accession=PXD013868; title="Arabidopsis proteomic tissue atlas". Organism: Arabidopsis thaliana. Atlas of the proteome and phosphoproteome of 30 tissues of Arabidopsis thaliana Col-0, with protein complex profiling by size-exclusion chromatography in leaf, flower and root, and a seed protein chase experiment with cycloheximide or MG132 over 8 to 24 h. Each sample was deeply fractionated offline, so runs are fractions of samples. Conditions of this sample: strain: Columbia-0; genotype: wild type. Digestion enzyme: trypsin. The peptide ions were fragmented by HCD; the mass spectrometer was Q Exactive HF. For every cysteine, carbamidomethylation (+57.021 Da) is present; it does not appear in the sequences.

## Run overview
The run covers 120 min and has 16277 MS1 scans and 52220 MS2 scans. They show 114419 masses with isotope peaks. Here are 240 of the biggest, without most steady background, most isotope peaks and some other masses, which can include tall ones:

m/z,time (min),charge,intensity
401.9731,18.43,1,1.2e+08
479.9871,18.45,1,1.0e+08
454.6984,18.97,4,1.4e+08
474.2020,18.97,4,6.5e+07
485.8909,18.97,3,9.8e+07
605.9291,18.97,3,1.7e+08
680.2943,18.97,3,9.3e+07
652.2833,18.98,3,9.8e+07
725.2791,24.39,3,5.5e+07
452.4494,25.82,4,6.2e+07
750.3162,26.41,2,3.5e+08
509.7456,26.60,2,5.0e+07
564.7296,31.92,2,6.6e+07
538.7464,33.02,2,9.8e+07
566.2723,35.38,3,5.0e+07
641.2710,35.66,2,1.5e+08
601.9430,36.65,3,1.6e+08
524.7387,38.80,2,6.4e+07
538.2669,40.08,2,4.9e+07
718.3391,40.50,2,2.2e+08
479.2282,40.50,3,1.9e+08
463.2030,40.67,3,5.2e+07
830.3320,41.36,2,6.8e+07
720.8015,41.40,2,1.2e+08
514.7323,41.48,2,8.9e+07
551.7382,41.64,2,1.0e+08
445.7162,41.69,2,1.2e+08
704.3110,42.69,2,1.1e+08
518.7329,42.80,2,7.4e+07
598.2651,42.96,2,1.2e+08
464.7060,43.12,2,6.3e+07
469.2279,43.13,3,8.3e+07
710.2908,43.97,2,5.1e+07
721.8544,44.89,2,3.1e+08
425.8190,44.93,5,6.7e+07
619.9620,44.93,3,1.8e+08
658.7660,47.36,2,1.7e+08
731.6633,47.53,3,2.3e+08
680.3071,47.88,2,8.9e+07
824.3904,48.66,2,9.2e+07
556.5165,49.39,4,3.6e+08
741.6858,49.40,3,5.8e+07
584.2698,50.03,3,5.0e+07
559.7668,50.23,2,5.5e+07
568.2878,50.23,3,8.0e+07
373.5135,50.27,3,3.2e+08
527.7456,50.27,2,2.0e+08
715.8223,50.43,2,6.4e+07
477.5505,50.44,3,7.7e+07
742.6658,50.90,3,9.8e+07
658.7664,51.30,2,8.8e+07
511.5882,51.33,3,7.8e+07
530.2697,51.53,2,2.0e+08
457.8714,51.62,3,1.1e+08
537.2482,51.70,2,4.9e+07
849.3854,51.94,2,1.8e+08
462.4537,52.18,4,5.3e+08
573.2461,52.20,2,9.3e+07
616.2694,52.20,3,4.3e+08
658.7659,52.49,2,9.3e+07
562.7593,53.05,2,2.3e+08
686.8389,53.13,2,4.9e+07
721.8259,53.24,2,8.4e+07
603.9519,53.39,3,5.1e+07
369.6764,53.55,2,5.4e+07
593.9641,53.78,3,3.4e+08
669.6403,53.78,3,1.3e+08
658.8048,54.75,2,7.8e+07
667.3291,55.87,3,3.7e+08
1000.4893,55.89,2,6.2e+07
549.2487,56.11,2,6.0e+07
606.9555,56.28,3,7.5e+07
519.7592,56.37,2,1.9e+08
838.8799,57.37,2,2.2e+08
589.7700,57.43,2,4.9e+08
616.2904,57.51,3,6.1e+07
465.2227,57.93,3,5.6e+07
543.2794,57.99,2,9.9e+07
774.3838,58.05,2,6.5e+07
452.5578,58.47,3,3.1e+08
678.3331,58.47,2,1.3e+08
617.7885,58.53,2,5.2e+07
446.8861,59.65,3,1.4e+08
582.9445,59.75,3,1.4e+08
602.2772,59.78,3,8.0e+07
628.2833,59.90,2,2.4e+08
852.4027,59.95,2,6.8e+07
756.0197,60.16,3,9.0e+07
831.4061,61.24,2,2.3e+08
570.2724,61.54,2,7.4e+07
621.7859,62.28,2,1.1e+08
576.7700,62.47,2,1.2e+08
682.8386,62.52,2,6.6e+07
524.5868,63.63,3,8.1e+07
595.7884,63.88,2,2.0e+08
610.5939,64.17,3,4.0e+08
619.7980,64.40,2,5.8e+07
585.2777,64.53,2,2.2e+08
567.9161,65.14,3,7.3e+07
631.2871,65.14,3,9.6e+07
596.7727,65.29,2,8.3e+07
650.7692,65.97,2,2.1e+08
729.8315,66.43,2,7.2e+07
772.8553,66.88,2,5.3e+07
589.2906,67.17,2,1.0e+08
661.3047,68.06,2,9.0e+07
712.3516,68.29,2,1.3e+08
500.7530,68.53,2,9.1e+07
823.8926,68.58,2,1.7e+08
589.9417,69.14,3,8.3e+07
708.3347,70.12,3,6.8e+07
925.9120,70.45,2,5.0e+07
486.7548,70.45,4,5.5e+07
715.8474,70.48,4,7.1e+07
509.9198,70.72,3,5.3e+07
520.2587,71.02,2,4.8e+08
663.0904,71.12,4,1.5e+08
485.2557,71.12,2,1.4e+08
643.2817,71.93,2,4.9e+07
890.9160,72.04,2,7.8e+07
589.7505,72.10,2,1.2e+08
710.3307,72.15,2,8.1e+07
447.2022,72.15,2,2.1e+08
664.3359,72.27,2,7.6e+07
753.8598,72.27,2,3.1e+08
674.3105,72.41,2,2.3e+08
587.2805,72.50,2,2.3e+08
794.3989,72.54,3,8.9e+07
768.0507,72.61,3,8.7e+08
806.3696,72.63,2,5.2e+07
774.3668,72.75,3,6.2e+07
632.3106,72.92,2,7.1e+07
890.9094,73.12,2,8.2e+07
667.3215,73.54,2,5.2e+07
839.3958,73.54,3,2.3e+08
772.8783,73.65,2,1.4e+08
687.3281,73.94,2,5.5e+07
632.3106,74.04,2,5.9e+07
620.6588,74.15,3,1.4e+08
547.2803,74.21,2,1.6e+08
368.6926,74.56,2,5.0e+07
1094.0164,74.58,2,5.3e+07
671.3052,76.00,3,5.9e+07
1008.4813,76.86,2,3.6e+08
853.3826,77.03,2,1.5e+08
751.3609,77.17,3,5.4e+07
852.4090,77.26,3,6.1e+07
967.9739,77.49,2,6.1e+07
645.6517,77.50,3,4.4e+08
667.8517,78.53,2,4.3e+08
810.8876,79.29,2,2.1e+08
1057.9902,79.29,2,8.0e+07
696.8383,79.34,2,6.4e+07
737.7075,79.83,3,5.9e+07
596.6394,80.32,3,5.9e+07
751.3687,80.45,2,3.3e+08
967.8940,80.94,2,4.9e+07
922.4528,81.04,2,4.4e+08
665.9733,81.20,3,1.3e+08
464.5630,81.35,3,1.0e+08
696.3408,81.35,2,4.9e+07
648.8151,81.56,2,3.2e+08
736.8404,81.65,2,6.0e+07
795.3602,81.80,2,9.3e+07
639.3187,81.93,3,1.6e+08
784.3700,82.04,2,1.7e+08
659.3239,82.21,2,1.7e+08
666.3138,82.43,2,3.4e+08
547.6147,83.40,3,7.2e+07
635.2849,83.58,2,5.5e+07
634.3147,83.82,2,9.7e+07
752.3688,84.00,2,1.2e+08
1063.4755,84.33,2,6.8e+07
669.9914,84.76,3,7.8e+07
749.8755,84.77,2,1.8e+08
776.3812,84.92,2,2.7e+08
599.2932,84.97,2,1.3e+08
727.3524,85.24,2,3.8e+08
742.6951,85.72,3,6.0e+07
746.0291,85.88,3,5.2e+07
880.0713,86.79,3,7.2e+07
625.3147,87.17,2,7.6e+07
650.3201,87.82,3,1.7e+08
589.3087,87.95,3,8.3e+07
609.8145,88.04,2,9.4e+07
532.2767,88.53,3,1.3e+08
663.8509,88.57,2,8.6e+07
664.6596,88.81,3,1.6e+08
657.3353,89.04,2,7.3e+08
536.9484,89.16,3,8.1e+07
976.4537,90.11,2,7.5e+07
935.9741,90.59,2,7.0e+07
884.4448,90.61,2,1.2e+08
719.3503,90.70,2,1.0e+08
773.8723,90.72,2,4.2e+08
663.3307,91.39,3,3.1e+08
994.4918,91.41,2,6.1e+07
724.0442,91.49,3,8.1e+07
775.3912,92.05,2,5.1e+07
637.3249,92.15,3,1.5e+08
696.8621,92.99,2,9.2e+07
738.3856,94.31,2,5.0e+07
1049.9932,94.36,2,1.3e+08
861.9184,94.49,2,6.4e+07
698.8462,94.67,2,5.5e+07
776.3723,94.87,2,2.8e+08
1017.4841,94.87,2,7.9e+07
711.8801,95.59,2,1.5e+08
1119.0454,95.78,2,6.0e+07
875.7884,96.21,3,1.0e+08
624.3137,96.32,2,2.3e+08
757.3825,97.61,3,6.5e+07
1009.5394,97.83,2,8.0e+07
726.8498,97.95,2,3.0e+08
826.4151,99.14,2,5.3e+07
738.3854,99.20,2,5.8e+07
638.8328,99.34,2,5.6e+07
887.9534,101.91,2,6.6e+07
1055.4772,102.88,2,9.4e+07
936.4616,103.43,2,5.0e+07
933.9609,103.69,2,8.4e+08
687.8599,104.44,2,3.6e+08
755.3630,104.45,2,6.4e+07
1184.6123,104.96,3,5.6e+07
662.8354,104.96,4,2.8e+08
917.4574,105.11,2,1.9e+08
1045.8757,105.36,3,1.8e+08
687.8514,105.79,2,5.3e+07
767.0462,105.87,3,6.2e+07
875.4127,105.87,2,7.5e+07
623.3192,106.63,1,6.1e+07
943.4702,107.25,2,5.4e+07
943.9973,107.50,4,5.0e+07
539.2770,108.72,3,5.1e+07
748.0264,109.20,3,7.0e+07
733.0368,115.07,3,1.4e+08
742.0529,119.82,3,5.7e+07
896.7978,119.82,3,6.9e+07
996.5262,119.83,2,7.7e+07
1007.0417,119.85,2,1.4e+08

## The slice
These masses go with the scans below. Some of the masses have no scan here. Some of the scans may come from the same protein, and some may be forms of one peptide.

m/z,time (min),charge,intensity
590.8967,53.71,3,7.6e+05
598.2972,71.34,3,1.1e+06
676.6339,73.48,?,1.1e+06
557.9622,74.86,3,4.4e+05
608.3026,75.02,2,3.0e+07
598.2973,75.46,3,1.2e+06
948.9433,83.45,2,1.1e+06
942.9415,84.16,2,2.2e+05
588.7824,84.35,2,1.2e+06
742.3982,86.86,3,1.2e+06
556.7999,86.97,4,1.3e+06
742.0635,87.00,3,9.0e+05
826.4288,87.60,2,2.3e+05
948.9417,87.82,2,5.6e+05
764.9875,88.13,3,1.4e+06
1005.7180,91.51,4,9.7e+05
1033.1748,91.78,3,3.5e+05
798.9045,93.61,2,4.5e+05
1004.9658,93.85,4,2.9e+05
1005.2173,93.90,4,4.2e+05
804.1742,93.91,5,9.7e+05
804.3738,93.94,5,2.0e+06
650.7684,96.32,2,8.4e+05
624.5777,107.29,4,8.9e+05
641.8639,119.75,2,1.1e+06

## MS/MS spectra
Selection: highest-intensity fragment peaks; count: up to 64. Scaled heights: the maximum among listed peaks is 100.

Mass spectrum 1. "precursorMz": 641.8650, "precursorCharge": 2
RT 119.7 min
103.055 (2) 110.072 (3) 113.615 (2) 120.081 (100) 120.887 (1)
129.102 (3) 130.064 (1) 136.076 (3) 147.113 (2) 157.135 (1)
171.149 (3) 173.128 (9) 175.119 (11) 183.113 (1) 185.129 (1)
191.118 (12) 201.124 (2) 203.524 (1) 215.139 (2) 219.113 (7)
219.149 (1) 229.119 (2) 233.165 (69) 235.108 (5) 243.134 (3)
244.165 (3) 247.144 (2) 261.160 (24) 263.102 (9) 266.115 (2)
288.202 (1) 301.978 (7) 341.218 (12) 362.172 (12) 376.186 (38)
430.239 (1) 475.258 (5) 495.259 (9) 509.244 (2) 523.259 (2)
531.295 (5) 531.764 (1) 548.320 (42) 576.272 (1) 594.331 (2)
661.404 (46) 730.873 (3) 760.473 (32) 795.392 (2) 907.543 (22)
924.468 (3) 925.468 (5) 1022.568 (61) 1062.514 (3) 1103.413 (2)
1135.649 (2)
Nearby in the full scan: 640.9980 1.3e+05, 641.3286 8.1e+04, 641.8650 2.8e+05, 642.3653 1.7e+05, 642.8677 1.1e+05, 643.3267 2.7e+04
Suggested sequence: FLDFVLPYIR (99%)
From: 2-alkenal reductase [NAD(P)(+)] (At3g03080, A0A654F504)
Labelled peaks: imm F 120.08; imm Y 136.08; y1 175.12; LD-CO internal 201.12; FV-CO internal 219.15; LD internal 229.12; a2 233.17; DF-CO internal 235.11; FV internal 247.14; b2 261.16; DF internal 263.10; y2 288.20; DFV internal 362.17; b3 376.19; LDFV internal 475.26; a4 495.26; b4 523.26; y4-NH3 531.30; y4 548.32; y5 661.40; y6 760.47; y7 907.54; y8 1022.57; y9 1135.65

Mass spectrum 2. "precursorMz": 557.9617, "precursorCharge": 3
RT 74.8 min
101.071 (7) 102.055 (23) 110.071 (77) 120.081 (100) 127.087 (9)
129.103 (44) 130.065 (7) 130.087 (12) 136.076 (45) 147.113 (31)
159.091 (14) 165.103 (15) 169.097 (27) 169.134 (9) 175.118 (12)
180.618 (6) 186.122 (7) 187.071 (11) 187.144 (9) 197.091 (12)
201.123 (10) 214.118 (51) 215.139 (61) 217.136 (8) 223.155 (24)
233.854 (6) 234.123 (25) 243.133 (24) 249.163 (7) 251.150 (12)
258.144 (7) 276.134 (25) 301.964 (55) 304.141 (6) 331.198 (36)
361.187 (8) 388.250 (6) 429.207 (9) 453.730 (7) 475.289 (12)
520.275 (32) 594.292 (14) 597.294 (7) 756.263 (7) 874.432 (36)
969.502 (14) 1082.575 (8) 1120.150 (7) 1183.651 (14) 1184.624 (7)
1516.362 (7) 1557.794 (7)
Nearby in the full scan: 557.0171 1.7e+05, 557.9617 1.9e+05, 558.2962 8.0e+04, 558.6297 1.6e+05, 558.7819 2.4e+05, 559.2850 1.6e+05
Suggested sequence: VNFQTIDELHSLQK (99%)
From: Phosphoenolpyruvate carboxykinase (ATP) 2 (PCK2, B5X574)
Labelled peaks: imm Q 101.07; imm E 102.06; imm H 110.07; imm F 120.08; y1-H2O 129.10; y1-NH3 130.09; y1 147.11; a2 186.12; b2-NH3 197.09; b2 214.12; y2-NH3 258.14; b3 361.19; y3 388.25; y4 475.29; y8 969.50; y9 1082.58; y10 1183.65

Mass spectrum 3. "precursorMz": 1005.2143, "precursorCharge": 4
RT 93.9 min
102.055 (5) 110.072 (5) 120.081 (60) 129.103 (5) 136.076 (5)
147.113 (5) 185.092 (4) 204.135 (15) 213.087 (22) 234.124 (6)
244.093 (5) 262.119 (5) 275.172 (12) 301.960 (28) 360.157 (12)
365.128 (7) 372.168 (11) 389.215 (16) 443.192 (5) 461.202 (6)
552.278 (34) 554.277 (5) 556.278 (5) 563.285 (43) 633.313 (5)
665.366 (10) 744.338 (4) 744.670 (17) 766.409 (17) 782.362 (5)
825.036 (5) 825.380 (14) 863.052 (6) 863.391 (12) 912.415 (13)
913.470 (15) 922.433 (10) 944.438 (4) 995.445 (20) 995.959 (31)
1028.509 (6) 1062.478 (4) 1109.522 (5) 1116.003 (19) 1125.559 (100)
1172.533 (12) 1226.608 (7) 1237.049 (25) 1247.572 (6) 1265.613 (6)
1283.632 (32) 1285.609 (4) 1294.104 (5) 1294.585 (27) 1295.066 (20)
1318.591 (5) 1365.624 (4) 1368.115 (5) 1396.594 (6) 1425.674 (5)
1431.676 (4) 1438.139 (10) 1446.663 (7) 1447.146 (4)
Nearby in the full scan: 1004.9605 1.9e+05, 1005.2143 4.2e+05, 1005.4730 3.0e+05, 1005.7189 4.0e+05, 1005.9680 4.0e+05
Suggested sequence: AYHSLFMHNM[Oxidation]CIRPTPEELEN[Deamidated]FGTPDFTIYNAGK (45%); or AYHSLFM[Oxidation]HNMCIRPTPEELEN[Deamidated]FGTPDFTIYNAGK (40%); or AYHSLFM[Oxidation]HNMCIRPTPEELENFGTPDFTIYNAGK with an M+1 precursor (5%)
From: Phosphoenolpyruvate carboxykinase (ATP) 2 (PCK2, B5X574)
Labelled peaks (top candidate): imm E 102.06; imm H 110.07; imm F 120.08; y1-H2O 129.10; imm Y 136.08; y1 147.11; PD-CO internal 185.09; y2 204.14; PD internal 213.09; y3 275.17; PDF internal 360.16; b3 372.17; y4 389.22; TPDF internal 461.20; y5 552.28; b5-H2O 554.28; y10^2 563.29; y12-H2O^2 633.31; y6 665.37; b18^3 744.34; y7 766.41; b20^3 825.04; b21^3 863.39; b22^3 912.42; y8 913.47; y9 1028.51; b18^2 1116.00; y10 1125.56; b19^2 1172.53; y11 1226.61; b20^2 1237.05; y12-H2O 1265.61; y12 1283.63; b21^2 1294.59; b22^2 1368.12; b23^2 1396.59; b24-H2O^2 1438.14; b24^2 1447.15

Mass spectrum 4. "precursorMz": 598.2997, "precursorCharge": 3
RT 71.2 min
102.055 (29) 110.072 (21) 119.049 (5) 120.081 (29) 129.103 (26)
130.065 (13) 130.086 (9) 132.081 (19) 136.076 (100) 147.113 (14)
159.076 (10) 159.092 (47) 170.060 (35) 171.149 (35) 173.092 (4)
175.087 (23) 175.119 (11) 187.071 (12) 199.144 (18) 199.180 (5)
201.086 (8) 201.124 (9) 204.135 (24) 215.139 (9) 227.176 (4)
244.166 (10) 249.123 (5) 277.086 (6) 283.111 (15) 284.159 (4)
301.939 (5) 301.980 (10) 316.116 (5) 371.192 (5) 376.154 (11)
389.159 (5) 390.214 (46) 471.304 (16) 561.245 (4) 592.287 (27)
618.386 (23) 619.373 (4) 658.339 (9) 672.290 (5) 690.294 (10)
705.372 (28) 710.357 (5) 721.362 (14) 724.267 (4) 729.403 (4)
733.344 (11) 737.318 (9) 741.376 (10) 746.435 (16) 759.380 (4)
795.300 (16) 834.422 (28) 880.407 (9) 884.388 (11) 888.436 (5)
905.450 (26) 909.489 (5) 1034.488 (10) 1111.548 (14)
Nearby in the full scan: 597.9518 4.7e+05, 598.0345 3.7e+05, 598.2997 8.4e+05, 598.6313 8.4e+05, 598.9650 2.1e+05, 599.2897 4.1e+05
Suggested sequence: VVKDDTTEAELW[Oxidation]WGK (75%); or another sequence or form (25%)
From: Phosphoenolpyruvate carboxykinase (ATP) 2 (PCK2, B5X574), if the peptide is right
Labelled peaks: imm E 102.06; y1-H2O 129.10; y1-NH3 130.09; y1 147.11; imm W 159.09; a2 171.15; b2 199.14; y2 204.14; b7-H2O^2 371.19; y3 390.21; y4 592.29; b6 658.34; y5 705.37; b7-H2O 741.38; b7 759.38; y6 834.42; b8 888.44; y7 905.45; y8 1034.49

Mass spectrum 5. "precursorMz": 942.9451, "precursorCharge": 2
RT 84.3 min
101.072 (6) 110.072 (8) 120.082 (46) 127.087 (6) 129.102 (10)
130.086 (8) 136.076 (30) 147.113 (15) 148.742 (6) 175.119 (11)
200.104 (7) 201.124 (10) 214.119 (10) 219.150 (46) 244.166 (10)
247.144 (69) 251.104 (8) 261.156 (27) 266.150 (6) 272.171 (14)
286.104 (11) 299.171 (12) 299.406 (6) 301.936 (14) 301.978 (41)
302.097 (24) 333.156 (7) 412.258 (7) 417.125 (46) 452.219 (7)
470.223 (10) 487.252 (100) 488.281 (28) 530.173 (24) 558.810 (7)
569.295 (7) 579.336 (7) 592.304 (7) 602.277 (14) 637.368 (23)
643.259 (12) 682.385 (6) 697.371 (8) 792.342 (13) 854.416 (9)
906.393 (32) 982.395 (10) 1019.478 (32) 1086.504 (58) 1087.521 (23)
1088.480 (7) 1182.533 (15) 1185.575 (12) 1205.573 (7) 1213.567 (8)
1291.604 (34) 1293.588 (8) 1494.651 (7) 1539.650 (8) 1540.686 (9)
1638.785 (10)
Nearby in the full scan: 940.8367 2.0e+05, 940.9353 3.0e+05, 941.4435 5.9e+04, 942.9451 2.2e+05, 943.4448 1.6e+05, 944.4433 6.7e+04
Suggested sequence: VFVNDQYLNW[Trp->Kynurenin]DPENK (90%)
From: Phosphoenolpyruvate carboxykinase (ATP) 2 (PCK2, B5X574)
Labelled peaks: imm Q 101.07; imm F 120.08; y1-H2O 129.10; y1-NH3 130.09; imm Y 136.08; y1 147.11; VN internal 214.12; a2 219.15; b2 247.14; y2 261.16; y4-NH3 470.22; y4 487.25; y5 602.28; y6 792.34; y7 906.39; y8 1019.48; y9 1182.53; y10-NH3 1293.59; y12 1539.65

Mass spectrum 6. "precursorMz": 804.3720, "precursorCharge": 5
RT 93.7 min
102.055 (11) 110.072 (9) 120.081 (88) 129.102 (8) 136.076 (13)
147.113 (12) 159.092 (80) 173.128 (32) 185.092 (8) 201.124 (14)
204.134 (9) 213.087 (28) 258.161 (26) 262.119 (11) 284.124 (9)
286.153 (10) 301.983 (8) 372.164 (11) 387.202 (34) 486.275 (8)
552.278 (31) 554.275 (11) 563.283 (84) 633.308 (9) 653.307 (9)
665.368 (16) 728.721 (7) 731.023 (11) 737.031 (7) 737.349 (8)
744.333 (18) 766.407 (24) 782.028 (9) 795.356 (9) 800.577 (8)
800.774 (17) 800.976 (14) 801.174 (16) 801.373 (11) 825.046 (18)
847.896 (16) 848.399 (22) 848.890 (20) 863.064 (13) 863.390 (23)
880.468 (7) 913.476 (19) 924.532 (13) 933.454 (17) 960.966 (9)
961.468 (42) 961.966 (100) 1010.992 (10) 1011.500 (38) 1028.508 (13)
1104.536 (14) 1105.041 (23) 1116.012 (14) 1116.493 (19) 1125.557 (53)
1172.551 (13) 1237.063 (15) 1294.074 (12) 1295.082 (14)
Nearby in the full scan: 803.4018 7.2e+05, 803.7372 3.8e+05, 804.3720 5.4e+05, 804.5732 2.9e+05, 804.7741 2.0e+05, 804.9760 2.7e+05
Suggested sequence: AYHSLFMHNM[Oxidation]CIRPTPEELENFGTPDFTIYNAGK with an M+1 precursor (45%); or AYHSLFM[Oxidation]HNMCIRPTPEELENFGTPDFTIYNAGK with an M+1 precursor (35%); or AYHSLFM[Oxidation]HNMCIRPTPEELEN[Deamidated]FGTPDFTIYNAGK (5%)
From: Phosphoenolpyruvate carboxykinase (ATP) 2 (PCK2, B5X574)
Labelled peaks (top candidate): imm E 102.06; imm H 110.07; imm F 120.08; y1-H2O 129.10; imm Y 136.08; y1 147.11; SL-CO internal 173.13; PD-CO internal 185.09; SL internal 201.12; y2 204.13; PD internal 213.09; NF internal 262.12; b3 372.16; y5 552.28; b5-H2O 554.28; y10^2 563.28; y12-H2O^2 633.31; y6 665.37; PDFTIY internal 737.35; b18^3 744.33; y7 766.41; b19^3 782.03; prec-H2O^5 800.58; prec-NH3^5 800.77; prec-NH3^5 isotope 800.98; prec-NH3^5 2nd isotope 801.17; prec-NH3^5 3rd isotope 801.37; b20^3 825.05; b21^3 863.06; y8 913.48; y9 1028.51; b18^2 1116.01; y10 1125.56; b19^2 1172.55; b20^2 1237.06; b21^2 1294.07

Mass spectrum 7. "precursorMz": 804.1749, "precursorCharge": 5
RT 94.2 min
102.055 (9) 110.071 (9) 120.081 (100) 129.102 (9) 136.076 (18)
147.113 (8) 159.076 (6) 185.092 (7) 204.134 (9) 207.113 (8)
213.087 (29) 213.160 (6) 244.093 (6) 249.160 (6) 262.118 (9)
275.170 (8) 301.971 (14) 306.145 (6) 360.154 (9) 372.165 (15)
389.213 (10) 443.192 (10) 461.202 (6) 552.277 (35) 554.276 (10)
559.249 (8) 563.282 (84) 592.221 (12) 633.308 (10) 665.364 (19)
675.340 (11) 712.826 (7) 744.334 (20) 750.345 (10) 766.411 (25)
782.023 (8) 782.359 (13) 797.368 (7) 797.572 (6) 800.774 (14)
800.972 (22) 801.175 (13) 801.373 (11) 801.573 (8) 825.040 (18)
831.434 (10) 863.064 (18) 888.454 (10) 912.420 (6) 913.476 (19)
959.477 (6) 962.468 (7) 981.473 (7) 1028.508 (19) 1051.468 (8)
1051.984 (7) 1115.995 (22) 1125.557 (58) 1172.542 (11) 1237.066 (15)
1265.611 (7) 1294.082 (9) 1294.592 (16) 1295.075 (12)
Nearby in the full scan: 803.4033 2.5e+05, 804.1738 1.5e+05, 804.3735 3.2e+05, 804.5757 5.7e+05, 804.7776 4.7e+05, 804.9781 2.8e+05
Suggested sequence: AYHSLFM[Oxidation]HNMCIRPTPEELENFGTPDFTIYNAGK (85%); or AYHSLFMHNM[Oxidation]CIRPTPEELENFGTPDFTIYNAGK (15%)
The fragments leave the site open.
From: Phosphoenolpyruvate carboxykinase (ATP) 2 (PCK2, B5X574)
Labelled peaks (top candidate): imm E 102.06; imm H 110.07; imm F 120.08; y1-H2O 129.10; imm Y 136.08; y1 147.11; GT internal 159.08; PD-CO internal 185.09; y2 204.13; a2 207.11; PD internal 213.09; EN internal 244.09; NF internal 262.12; y3 275.17; FGT internal 306.15; PDF internal 360.15; b3 372.17; y4 389.21; TPDF internal 461.20; y5 552.28; b5-H2O 554.28; b9^2 559.25; y10^2 563.28; y12-H2O^2 633.31; y6 665.36; b18^3 744.33; y7 766.41; b19^3 782.02; b19^3 isotope 782.36; prec-NH3^5 800.77; prec-NH3^5 isotope 800.97; prec-NH3^5 2nd isotope 801.18; prec-NH3^5 3rd isotope 801.37; b20^3 825.04; b21^3 863.06; y8 913.48; y9 1028.51; b17^2 1051.47; b18^2 1116.00; y10 1125.56; b19^2 1172.54; b20^2 1237.07; y12-H2O 1265.61; b21^2 1294.08; b21^2 isotope 1294.59

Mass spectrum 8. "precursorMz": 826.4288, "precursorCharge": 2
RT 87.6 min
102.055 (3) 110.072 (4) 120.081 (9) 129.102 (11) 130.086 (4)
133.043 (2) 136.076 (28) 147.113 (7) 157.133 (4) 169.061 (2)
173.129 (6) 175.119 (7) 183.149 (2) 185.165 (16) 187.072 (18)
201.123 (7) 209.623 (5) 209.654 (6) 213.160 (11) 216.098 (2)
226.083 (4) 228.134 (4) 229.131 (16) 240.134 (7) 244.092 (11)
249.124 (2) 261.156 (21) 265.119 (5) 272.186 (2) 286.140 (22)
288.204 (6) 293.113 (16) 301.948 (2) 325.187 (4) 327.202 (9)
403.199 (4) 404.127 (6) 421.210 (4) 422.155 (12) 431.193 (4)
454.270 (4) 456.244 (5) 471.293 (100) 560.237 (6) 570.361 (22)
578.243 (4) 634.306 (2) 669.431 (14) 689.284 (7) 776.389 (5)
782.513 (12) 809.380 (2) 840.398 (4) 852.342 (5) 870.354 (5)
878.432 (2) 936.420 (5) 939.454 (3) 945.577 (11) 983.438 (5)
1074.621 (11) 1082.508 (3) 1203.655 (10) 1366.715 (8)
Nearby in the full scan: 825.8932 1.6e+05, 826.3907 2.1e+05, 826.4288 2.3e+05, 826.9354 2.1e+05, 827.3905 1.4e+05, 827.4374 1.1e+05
Suggested sequence: EGVYEEYIVVPINK (90%)
From: Probable pectinesterase/pectinesterase inhibitor 25 (PME25, Q94CB1)
Labelled peaks: a1 102.06; y1-H2O 129.10; y1-NH3 130.09; imm Y 136.08; y1 147.11; b2-H2O 169.06; IV-CO internal 185.17; b2 187.07; IV internal 213.16; IN internal 228.13; y2 261.16; YE-CO internal 265.12; b3 286.14; YE internal 293.11; PIN internal 325.19; YEE internal 422.16; b4-H2O 431.19; y4-NH3 454.27; y4 471.29; b5-H2O 560.24; y5 570.36; b5 578.24; y6 669.43; b6-H2O 689.28; y7 782.51; b7-H2O 852.34; b7 870.35; y8 945.58; b8 983.44; y9 1074.62; b9 1082.51; y10 1203.66; y11 1366.72

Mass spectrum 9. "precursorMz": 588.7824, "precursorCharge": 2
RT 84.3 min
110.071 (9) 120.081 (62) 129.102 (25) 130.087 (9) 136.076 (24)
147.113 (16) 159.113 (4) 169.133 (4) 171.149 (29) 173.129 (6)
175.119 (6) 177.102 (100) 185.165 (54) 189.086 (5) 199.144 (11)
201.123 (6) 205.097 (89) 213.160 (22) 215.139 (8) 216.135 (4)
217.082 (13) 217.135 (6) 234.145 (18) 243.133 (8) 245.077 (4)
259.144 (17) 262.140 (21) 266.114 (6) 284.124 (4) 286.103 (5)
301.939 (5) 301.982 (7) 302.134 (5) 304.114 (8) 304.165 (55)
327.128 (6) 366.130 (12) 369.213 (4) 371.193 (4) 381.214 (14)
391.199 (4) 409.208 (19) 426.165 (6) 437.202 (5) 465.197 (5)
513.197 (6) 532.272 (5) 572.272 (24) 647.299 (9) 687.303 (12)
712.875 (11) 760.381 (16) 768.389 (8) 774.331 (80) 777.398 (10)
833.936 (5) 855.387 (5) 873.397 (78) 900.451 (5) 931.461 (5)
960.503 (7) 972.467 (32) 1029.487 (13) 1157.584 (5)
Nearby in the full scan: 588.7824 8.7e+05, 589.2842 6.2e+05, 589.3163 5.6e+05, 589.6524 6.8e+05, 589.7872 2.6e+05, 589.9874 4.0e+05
Suggested sequence: GFVVSDYFDK (99%)
From: 2-alkenal reductase [NAD(P)(+)] (At3g03080, A0A654F504)
Labelled peaks: imm F 120.08; y1-H2O 129.10; y1-NH3 130.09; imm Y 136.08; y1 147.11; VV-CO internal 171.15; a2 177.10; VV internal 199.14; b2 205.10; y2 262.14; VSD-H2O internal 284.12; VSD internal 302.13; b3 304.17; SDY internal 366.13; y3-H2O 391.20; y3 409.21; DYF internal 426.17; y7^2 437.20; VSDY internal 465.20; SDYF internal 513.20; y4 572.27; y5 687.30; y6 774.33; y7-H2O 855.39; y7 873.40; y8 972.47

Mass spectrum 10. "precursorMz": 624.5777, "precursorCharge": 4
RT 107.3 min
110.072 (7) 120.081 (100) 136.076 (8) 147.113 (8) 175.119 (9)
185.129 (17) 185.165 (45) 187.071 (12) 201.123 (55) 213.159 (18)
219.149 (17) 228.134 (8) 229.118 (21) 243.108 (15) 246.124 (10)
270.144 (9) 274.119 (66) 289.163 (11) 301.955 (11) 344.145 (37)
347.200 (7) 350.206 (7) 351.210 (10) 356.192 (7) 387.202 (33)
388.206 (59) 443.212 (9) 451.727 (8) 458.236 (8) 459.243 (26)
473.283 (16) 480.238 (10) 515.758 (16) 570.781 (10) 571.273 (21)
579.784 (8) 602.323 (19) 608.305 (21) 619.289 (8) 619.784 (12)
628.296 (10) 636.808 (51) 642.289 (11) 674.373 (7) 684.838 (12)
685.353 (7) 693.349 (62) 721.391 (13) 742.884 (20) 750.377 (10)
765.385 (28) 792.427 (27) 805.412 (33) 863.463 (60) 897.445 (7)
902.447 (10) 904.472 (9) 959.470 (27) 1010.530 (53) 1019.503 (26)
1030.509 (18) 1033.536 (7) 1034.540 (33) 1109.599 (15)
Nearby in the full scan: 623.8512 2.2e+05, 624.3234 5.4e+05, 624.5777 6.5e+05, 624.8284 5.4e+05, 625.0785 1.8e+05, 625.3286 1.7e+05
Suggested sequence: LEVHEIAAFVLNQAGHYEAINR with an M+1 precursor (99%)
From: Autophagy-related protein 11 (ATG11, Q9SUG7)
Labelled peaks: imm H 110.07; imm F 120.08; imm Y 136.08; y1 175.12; IA internal 185.13; VL-CO internal 185.17; EV-CO internal 201.12; VL internal 213.16; LN internal 228.13; EV internal 229.12; NQ internal 243.11; y2 289.16; LNQ internal 356.19; y7-NH3^2 443.21; y7^2 451.73; y4 473.28; y8^2 480.24; y9^2 515.76; y10-H2O^2 570.78; y10-NH3^2 571.27; y10^2 579.78; y5 602.32; b5 608.31; y11-NH3^2 628.30; y11^2 636.81; y12-NH3^2 684.84; y12^2 693.35; b6 721.39; y13^2 742.88; y6 765.39; b7 792.43; b8 863.46; y7 902.45; y8 959.47; b9 1010.53; y9 1030.51; b10 1109.60

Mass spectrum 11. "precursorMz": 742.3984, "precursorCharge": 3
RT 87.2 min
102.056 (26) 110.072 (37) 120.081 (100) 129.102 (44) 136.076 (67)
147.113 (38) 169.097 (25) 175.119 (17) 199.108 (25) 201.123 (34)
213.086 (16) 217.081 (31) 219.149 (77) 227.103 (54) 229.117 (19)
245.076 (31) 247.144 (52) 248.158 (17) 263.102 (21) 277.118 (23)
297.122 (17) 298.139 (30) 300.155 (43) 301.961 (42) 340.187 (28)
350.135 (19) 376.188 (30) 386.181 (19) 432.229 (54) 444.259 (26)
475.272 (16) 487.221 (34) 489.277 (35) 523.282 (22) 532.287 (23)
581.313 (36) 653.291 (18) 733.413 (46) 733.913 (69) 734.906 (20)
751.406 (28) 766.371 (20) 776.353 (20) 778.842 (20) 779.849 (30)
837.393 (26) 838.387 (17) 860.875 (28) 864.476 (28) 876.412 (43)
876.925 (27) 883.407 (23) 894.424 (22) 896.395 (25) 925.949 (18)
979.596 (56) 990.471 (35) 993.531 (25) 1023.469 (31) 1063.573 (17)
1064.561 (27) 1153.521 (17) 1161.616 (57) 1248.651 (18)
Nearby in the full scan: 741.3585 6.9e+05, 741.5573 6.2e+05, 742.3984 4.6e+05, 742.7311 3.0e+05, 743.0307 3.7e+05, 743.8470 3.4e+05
Suggested sequence: FTHILHNLSPAELYEQAIK with an M+1 precursor (99%)
From: Phosphoenolpyruvate carboxykinase (ATP) 2 (PCK2, B5X574)
Labelled peaks: imm E 102.06; imm H 110.07; imm F 120.08; y1-H2O 129.10; imm Y 136.08; y1 147.11; PAE internal 298.14; b3 386.18; b7^2 432.23; b9-H2O^2 523.28; b9^2 532.29; y10^2 581.31; y6 751.41; y7 864.48; y8 993.53; b9 1063.57; y9 1064.56; y10 1161.62; y11 1248.65

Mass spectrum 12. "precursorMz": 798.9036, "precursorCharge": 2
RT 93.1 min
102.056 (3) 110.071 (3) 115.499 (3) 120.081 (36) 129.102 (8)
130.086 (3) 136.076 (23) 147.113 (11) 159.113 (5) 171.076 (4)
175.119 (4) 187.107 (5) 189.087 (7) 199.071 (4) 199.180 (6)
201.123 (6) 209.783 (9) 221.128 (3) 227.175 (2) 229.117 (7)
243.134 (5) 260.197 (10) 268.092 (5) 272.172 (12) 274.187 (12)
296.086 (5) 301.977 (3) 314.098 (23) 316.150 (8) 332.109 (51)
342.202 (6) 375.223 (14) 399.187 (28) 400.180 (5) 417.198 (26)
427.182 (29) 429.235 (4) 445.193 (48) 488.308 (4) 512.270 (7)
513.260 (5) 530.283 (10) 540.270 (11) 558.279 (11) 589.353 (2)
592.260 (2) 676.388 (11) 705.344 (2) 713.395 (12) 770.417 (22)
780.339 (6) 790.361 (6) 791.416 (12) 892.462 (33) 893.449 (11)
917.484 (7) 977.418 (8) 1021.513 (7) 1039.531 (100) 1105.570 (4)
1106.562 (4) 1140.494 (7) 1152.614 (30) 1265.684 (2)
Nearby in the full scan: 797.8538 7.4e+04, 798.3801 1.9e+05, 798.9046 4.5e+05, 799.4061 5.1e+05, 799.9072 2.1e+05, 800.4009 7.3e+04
Suggested sequence: ESDLIFTDSTIDLK (99%)
From: 2-alkenal reductase [NAD(P)(+)] (At3g03080, A0A654F504)
Labelled peaks: a1 102.06; imm F 120.08; y1-H2O 129.10; y1-NH3 130.09; y1 147.11; a2 189.09; b2-H2O 199.07; LI-CO internal 199.18; DL-CO internal 201.12; LI internal 227.18; DL internal 229.12; y2 260.20; b3-H2O 314.10; SDL internal 316.15; b3 332.11; DLI internal 342.20; y3 375.22; a4 417.20; b4-H2O 427.18; SDLI internal 429.24; b4 445.19; y4 488.31; a5 530.28; b5-H2O 540.27; b5 558.28; y5 589.35; y6 676.39; b6 705.34; y7 791.42; y8 892.46; y9-H2O 1021.51; y9 1039.53; y10 1152.61; y11 1265.68

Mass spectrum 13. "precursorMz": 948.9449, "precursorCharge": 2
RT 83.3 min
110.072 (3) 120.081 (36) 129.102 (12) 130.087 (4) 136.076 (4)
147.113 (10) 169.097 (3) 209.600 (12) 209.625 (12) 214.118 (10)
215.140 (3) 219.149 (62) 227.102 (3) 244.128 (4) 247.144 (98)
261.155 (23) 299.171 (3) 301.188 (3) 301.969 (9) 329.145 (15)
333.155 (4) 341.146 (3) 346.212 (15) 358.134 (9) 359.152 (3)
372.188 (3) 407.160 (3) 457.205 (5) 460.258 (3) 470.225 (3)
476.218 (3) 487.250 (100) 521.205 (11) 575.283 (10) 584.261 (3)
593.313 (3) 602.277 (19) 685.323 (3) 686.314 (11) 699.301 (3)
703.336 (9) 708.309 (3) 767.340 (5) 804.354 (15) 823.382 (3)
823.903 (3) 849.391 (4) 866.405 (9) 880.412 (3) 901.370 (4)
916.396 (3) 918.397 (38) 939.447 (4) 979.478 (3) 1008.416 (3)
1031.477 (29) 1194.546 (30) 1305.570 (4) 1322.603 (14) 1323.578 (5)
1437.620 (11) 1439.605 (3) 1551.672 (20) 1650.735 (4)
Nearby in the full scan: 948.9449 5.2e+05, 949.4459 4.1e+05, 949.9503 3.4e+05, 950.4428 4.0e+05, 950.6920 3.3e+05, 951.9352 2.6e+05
Against scan 5, this peptide measures about 12.00 Da heavier. The peaks in common include that scan's b2, y1, y2, y4 and y5. Shifted by that mass: that scan's y6 to 804.35, y7 to 918.40, y8 to 1031.48, y9 to 1194.55, y12 to 1551.67.
Suggested sequence: VFVNDQYLNW[Oxidation]DPENK (90%)
From: Phosphoenolpyruvate carboxykinase (ATP) 2 (PCK2, B5X574)
Labelled peaks: imm F 120.08; y1-H2O 129.10; y1-NH3 130.09; imm Y 136.08; y1 147.11; VN internal 214.12; a2 219.15; PE internal 227.10; y2-NH3 244.13; b2 247.14; y2 261.16; VND internal 329.15; PEN internal 341.15; b3 346.21; NDQ internal 358.13; y3-H2O 372.19; VNDQ internal 457.21; b4 460.26; y4-NH3 470.23; y4 487.25; b5 575.28; y5-H2O 584.26; y5 602.28; b6-H2O 685.32; b6-NH3 686.31; b6 703.34; y12-H2O^2 767.34; y6 804.35; b7 866.41; y7-NH3 901.37; y7 918.40; b8 979.48; y8 1031.48; y9 1194.55; y10-NH3 1305.57; y10 1322.60; y11 1437.62; y12 1551.67; y13 1650.74

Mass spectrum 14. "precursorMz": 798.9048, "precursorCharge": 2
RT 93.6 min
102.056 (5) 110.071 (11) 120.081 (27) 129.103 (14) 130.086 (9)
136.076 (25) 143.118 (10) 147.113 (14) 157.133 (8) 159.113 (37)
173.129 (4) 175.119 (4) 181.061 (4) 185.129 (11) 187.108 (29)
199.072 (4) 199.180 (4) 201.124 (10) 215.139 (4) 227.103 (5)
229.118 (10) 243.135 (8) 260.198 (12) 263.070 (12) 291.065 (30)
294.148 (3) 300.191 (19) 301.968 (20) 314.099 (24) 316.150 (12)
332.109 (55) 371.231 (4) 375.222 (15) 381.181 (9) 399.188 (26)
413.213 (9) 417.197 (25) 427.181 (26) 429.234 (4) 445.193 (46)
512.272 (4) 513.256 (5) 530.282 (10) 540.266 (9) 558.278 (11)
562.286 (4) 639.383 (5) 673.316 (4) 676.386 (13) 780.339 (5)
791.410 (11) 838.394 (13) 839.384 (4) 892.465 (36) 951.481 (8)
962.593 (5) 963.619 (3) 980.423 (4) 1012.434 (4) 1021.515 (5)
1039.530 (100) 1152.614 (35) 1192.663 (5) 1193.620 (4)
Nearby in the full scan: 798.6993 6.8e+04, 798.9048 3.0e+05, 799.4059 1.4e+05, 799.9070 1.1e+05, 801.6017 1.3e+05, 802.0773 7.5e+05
Same precursor as scan 12. The peaks in common include that scan's y1, y2, y3, y6, y7, y8, y9 and y10.
Suggested sequence: ESDLIFTDSTIDLK (99%)
From: 2-alkenal reductase [NAD(P)(+)] (At3g03080, A0A654F504)
Labelled peaks: a1 102.06; imm F 120.08; y1-H2O 129.10; y1-NH3 130.09; y1 147.11; b2-H2O 199.07; DL-CO internal 201.12; TI internal 215.14; DL internal 229.12; y2 260.20; b3-H2O 314.10; SDL internal 316.15; b3 332.11; y3 375.22; a4 417.20; b4-H2O 427.18; SDLI internal 429.23; b4 445.19; a5 530.28; b5-H2O 540.27; b5 558.28; y6 676.39; y7 791.41; y8 892.47; y9-H2O 1021.52; y9 1039.53; y10 1152.61

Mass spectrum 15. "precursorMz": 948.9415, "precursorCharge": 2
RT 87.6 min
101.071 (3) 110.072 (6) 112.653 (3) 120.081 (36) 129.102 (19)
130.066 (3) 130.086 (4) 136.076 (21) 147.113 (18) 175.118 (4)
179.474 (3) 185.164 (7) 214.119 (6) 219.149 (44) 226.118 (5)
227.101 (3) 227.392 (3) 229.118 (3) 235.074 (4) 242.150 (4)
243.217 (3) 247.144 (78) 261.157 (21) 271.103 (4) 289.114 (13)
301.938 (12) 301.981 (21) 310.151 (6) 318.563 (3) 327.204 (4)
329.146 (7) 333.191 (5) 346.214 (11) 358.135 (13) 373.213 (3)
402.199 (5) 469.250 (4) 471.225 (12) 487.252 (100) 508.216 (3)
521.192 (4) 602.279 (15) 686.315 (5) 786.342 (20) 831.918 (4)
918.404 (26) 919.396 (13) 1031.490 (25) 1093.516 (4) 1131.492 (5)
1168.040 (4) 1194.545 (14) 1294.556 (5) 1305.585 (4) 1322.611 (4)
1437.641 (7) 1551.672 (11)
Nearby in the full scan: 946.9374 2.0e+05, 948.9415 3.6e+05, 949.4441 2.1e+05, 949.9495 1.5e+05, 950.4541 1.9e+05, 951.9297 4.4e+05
The same precursor as scan 13, but 4 min later. Shared peaks include that scan's y4, y5, y7, y8, y9, y10, y11 and y12.
Suggested sequence: VFVNDQYLNW[Oxidation]DPENK (90%)
From: Phosphoenolpyruvate carboxykinase (ATP) 2 (PCK2, B5X574)
Labelled peaks: imm Q 101.07; imm F 120.08; y1-H2O 129.10; y1-NH3 130.09; imm Y 136.08; y1 147.11; VN internal 214.12; a2 219.15; PE internal 227.10; b2 247.14; y2 261.16; VND internal 329.15; b3 346.21; NDQ internal 358.14; y4 487.25; y5 602.28; b6-NH3 686.32; y6-H2O 786.34; y7 918.40; y8 1031.49; b9 1093.52; y9 1194.55; y10-NH3 1305.59; y10 1322.61; y11 1437.64; y12 1551.67

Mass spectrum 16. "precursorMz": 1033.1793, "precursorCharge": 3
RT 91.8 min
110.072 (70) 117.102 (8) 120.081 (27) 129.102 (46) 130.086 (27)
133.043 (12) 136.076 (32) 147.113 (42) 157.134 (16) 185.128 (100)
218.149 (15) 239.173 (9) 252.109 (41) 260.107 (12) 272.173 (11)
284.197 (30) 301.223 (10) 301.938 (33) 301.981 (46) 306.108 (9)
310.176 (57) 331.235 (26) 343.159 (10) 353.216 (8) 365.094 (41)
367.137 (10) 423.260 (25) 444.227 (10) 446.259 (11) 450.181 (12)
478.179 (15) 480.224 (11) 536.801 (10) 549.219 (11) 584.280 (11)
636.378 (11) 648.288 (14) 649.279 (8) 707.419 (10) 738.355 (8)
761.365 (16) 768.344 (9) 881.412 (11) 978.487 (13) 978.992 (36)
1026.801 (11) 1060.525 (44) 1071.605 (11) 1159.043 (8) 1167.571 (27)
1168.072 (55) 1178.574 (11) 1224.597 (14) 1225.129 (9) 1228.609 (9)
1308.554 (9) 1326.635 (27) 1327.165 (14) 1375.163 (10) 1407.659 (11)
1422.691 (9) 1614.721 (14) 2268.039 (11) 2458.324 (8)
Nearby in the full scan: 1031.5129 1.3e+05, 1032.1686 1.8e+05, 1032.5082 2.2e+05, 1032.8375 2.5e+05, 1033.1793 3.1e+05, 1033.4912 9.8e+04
Suggested sequence: IAVCGM[Oxidation]ISQYN[Deamidated]LEDQEGVHNLANVIYK with an M+2 precursor (55%); or IAVCGM[Oxidation]ISQYNLEDQEGVHN[Deamidated]LANVIYK with an M+2 precursor (15%); or IAVCGM[Oxidation]ISQYNLEDQ[Deamidated]EGVHNLANVIYK with an M+2 precursor (15%); or another sequence or form (15%)
From: 2-alkenal reductase [NAD(P)(+)] (At3g03080, A0A654F504)
Labelled peaks (top candidate): imm H 110.07; y1-H2O 129.10; y1-NH3 130.09; imm C(cam) 133.04; imm Y 136.08; y1 147.11; a2 157.13; b2 185.13; HN internal 252.11; VC internal 260.11; b3 284.20; y2 310.18; CGM[Oxidation] internal 365.09; y3 423.26; b4 444.23; CGM[Oxidation]I internal 478.18; y5 636.38; b6 648.29; y6 707.42; b7 761.37; y17^2 978.99; y18^2 1060.53; y9 1071.61; y20-H2O^2 1159.04; y20^2 1168.07; y21^2 1224.60; y23^2 1326.64

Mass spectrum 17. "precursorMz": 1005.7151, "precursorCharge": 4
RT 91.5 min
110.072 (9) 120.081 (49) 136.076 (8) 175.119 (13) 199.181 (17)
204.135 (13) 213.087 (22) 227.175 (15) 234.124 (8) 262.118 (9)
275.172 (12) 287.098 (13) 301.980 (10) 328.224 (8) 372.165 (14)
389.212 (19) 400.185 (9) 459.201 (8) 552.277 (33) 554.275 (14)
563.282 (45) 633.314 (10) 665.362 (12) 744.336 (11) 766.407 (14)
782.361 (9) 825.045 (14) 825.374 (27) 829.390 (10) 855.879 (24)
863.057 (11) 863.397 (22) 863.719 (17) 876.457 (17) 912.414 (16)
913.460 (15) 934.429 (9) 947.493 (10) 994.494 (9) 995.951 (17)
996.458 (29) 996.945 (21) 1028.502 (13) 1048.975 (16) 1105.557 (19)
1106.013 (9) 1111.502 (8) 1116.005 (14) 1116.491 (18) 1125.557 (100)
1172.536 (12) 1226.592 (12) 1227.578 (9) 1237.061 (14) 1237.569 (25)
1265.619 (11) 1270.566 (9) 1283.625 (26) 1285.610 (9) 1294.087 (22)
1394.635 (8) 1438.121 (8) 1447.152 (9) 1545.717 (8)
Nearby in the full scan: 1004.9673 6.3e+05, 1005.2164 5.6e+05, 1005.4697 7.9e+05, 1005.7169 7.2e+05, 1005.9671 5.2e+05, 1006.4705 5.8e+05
Suggested sequence: AYHSLFM[Oxidation]HNMCIRPTPEELEN[Deamidated]FGTPDFTIYNAGK with an M+2 precursor (35%); or AYHSLFMHNM[Oxidation]CIRPTPEELENFGTPDFTIYNAGK with an M+3 precursor (30%); or AYHSLFM[Oxidation]HNMCIRPTPEELENFGTPDFTIYNAGK with an M+3 precursor (25%); or another sequence or form (10%)
From: Phosphoenolpyruvate carboxykinase (ATP) 2 (PCK2, B5X574)
Labelled peaks (top candidate): imm H 110.07; imm F 120.08; imm Y 136.08; y2 204.14; PD internal 213.09; y3 275.17; b3 372.17; y4 389.21; b4 459.20; y5 552.28; b5-H2O 554.28; y10^2 563.28; y12-H2O^2 633.31; y6 665.36; b18^3 744.34; y7 766.41; b20^3 825.05; b20^3 isotope 825.37; b21^3 863.40; b22^3 912.41; y8 913.46; y9 1028.50; b18^2 1116.01; y10 1125.56; b19^2 1172.54; y11 1226.59; b20^2 1237.06; b20^2 isotope 1237.57; y12-H2O 1265.62; y12 1283.63; b24-H2O^2 1438.12; b24^2 1447.15; y14 1545.72

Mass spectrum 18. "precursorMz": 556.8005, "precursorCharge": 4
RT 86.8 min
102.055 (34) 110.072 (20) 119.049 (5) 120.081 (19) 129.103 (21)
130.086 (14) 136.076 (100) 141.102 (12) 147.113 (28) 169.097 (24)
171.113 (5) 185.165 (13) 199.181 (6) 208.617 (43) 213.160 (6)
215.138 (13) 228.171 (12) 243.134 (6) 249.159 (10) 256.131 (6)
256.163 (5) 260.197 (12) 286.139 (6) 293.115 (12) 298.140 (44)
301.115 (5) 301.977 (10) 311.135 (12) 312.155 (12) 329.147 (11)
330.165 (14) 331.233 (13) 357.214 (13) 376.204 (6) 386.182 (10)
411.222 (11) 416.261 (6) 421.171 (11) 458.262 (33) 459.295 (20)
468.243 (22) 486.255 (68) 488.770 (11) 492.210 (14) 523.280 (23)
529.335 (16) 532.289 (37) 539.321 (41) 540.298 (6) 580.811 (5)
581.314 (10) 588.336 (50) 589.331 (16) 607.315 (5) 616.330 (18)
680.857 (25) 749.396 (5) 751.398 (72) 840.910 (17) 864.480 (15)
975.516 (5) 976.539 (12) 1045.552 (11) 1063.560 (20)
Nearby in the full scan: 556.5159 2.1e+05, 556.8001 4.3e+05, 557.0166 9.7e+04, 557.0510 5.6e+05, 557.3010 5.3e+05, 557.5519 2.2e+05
Suggested sequence: FTHILHNLSPAELYEQAIK (99%)
From: Phosphoenolpyruvate carboxykinase (ATP) 2 (PCK2, B5X574)
Labelled peaks: imm E 102.06; imm H 110.07; imm F 120.08; y1-H2O 129.10; y1-NH3 130.09; imm Y 136.08; PA-CO internal 141.10; y1 147.11; PA internal 169.10; EL-CO internal 215.14; EL internal 243.13; SPA internal 256.13; y2 260.20; YE internal 293.12; PAE internal 298.14; EQA-H2O internal 311.14; EQA internal 329.15; y3 331.23; y6^2 376.20; b3 386.18; b11^3 411.22; YEQ internal 421.17; y4 459.30; b8^2 488.77; YEQA internal 492.21; b9-H2O^2 523.28; b9^2 532.29; b10^2 580.81; y10^2 581.31; y5 588.34; b11^2 616.33; b12^2 680.86; b6 749.40; y6 751.40; y7 864.48; y8-H2O 975.52; b8 976.54; b9-H2O 1045.55; b9 1063.56

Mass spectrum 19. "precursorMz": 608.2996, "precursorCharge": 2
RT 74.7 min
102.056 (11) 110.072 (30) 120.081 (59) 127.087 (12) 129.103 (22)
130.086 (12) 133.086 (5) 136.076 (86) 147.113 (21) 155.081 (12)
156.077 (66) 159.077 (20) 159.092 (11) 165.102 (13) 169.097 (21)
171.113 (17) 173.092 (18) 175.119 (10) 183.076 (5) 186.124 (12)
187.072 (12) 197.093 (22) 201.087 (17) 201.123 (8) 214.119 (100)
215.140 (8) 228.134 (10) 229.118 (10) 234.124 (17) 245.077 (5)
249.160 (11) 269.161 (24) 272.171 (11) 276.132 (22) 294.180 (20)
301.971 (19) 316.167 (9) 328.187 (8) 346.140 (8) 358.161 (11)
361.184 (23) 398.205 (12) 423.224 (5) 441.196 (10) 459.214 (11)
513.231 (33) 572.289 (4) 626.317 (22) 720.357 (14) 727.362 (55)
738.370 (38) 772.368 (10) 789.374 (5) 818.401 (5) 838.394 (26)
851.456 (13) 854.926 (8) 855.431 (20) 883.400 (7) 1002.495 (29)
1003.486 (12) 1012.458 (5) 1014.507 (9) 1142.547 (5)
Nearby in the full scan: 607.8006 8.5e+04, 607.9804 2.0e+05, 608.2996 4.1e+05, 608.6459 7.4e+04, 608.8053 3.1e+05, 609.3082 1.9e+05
Relative to scan 2, this peptide measures about 456.28 Da lighter. Recurring here: scan 2's b2 and b3. Moved by the same mass: that scan's y8 to 513.23 (y4 here), y10 to 727.36 (y6 here).
Suggested sequence: VNFQTIDELH (90%)
From: Phosphoenolpyruvate carboxykinase (ATP) 2 (PCK2, B5X574)
Labelled peaks: imm E 102.06; imm H 110.07; imm F 120.08; y1 156.08; a2 186.12; b2-NH3 197.09; ID-CO internal 201.12; b2 214.12; TI internal 215.14; ID internal 229.12; DE internal 245.08; y2 269.16; FQ internal 276.13; IDE internal 358.16; b3 361.18; y3 398.21; y4 513.23; b5-H2O 572.29; y5 626.32; y6 727.36; b7 818.40; y7-NH3 838.39; y7 855.43; y8 1002.50

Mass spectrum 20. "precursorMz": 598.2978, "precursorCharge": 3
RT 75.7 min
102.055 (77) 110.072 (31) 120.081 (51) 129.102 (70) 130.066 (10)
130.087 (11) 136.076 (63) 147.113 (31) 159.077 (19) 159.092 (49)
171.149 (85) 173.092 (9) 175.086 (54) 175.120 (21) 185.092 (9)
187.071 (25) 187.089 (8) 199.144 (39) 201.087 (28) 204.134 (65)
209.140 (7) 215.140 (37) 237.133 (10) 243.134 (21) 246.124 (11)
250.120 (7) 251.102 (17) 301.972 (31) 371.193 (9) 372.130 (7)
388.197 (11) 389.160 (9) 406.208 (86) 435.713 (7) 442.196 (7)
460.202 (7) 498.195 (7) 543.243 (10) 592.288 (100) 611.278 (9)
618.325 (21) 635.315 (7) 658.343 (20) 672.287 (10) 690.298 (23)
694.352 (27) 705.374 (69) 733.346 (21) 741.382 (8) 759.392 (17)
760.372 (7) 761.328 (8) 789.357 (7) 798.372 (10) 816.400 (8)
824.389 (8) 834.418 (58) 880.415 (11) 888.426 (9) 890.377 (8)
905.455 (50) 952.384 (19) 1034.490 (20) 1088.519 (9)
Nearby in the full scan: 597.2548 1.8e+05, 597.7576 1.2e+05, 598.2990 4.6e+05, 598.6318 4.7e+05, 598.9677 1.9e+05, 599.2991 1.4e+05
Suggested sequence: VVKDDTTEAELWW[Oxidation]GK (90%)
From: Phosphoenolpyruvate carboxykinase (ATP) 2 (PCK2, B5X574)
Labelled peaks: imm E 102.06; y1-H2O 129.10; y1-NH3 130.09; y1 147.11; imm W 159.09; a2 171.15; EA-CO internal 173.09; b2 199.14; EA internal 201.09; y2 204.13; EL-CO internal 215.14; EL internal 243.13; b7-H2O^2 371.19; y3-H2O 388.20; WW[Oxidation] internal 389.16; y3 406.21; b8-H2O^2 435.71; KDDT internal 460.20; y4 592.29; b6 658.34; b12^2 694.35; y5 705.37; b7-H2O 741.38; b7 759.39; y13-NH3^2 789.36; y6-H2O 816.40; y6 834.42; b8 888.43; y7 905.46; y8 1034.49; b10 1088.52

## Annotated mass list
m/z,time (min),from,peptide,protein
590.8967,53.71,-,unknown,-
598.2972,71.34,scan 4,VVKDDTTEAELW[Oxidation]WGK (uncertain),"PCK2, if the peptide is right"
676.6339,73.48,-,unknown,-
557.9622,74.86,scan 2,VNFQTIDELHSLQK,PCK2
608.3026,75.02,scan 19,VNFQTIDELH,PCK2
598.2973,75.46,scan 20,VVKDDTTEAELWW[Oxidation]GK,PCK2
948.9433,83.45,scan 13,VFVNDQYLNW[Oxidation]DPENK,PCK2
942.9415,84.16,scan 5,VFVNDQYLNW[Trp->Kynurenin]DPENK,PCK2
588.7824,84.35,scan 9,GFVVSDYFDK,2-alkenal reductase [NAD(P)(+)] (A0A654F504)
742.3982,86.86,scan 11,FTHILHNLSPAELYEQAIK with an M+1 precursor,PCK2
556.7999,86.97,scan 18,FTHILHNLSPAELYEQAIK,PCK2
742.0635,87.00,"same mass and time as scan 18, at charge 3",FTHILHNLSPAELYEQAIK,PCK2
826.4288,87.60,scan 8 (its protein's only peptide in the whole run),EGVYEEYIVVPINK,PME25 (rests on one peptide)
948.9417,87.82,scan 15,VFVNDQYLNW[Oxidation]DPENK,PCK2
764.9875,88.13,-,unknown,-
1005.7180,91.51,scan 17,AYHSLFM[Oxidation]HNMCIRPTPEELEN[Deamidated]FGTPDFTIYNAGK with an M+2 precursor (modification uncertain),PCK2
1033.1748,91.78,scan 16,IAVCGM[Oxidation]ISQYN[Deamidated]LEDQEGVHNLANVIYK with an M+2 precursor (uncertain),2-alkenal reductase [NAD(P)(+)] (A0A654F504)
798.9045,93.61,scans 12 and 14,ESDLIFTDSTIDLK,2-alkenal reductase [NAD(P)(+)] (A0A654F504)
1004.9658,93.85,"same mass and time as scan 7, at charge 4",AYHSLFM[Oxidation]HNMCIRPTPEELENFGTPDFTIYNAGK (site uncertain),PCK2
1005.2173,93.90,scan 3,AYHSLFMHNM[Oxidation]CIRPTPEELEN[Deamidated]FGTPDFTIYNAGK (modification uncertain),PCK2
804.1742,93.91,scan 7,AYHSLFM[Oxidation]HNMCIRPTPEELENFGTPDFTIYNAGK (site uncertain),PCK2
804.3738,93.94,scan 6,AYHSLFMHNM[Oxidation]CIRPTPEELENFGTPDFTIYNAGK with an M+1 precursor (modification uncertain),PCK2
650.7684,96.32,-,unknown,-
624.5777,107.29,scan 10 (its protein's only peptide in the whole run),LEVHEIAAFVLNQAGHYEAINR with an M+1 precursor,ATG11 (rests on one peptide)
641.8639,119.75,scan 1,FLDFVLPYIR,2-alkenal reductase [NAD(P)(+)] (A0A654F504)

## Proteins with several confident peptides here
- Scans 1, 9, 12, 14 and 16: 4 peptides of 2-alkenal reductase [NAD(P)(+)] (At3g03080, A0A654F504). These scans cover residues 26-39, 256-282, 288-297 and 301-310 of its 350 residues.
- Scans 2, 3, 5, 6, 7, 11, 13, 15, 17, 18, 19 and 20: 6 peptides of Phosphoenolpyruvate carboxykinase (ATP) 2 (PCK2, B5X574). These scans cover residues 50-63, 147-165, 195-209, 238-252 and 262-295 of its 670 residues. Scan 4 may belong here too.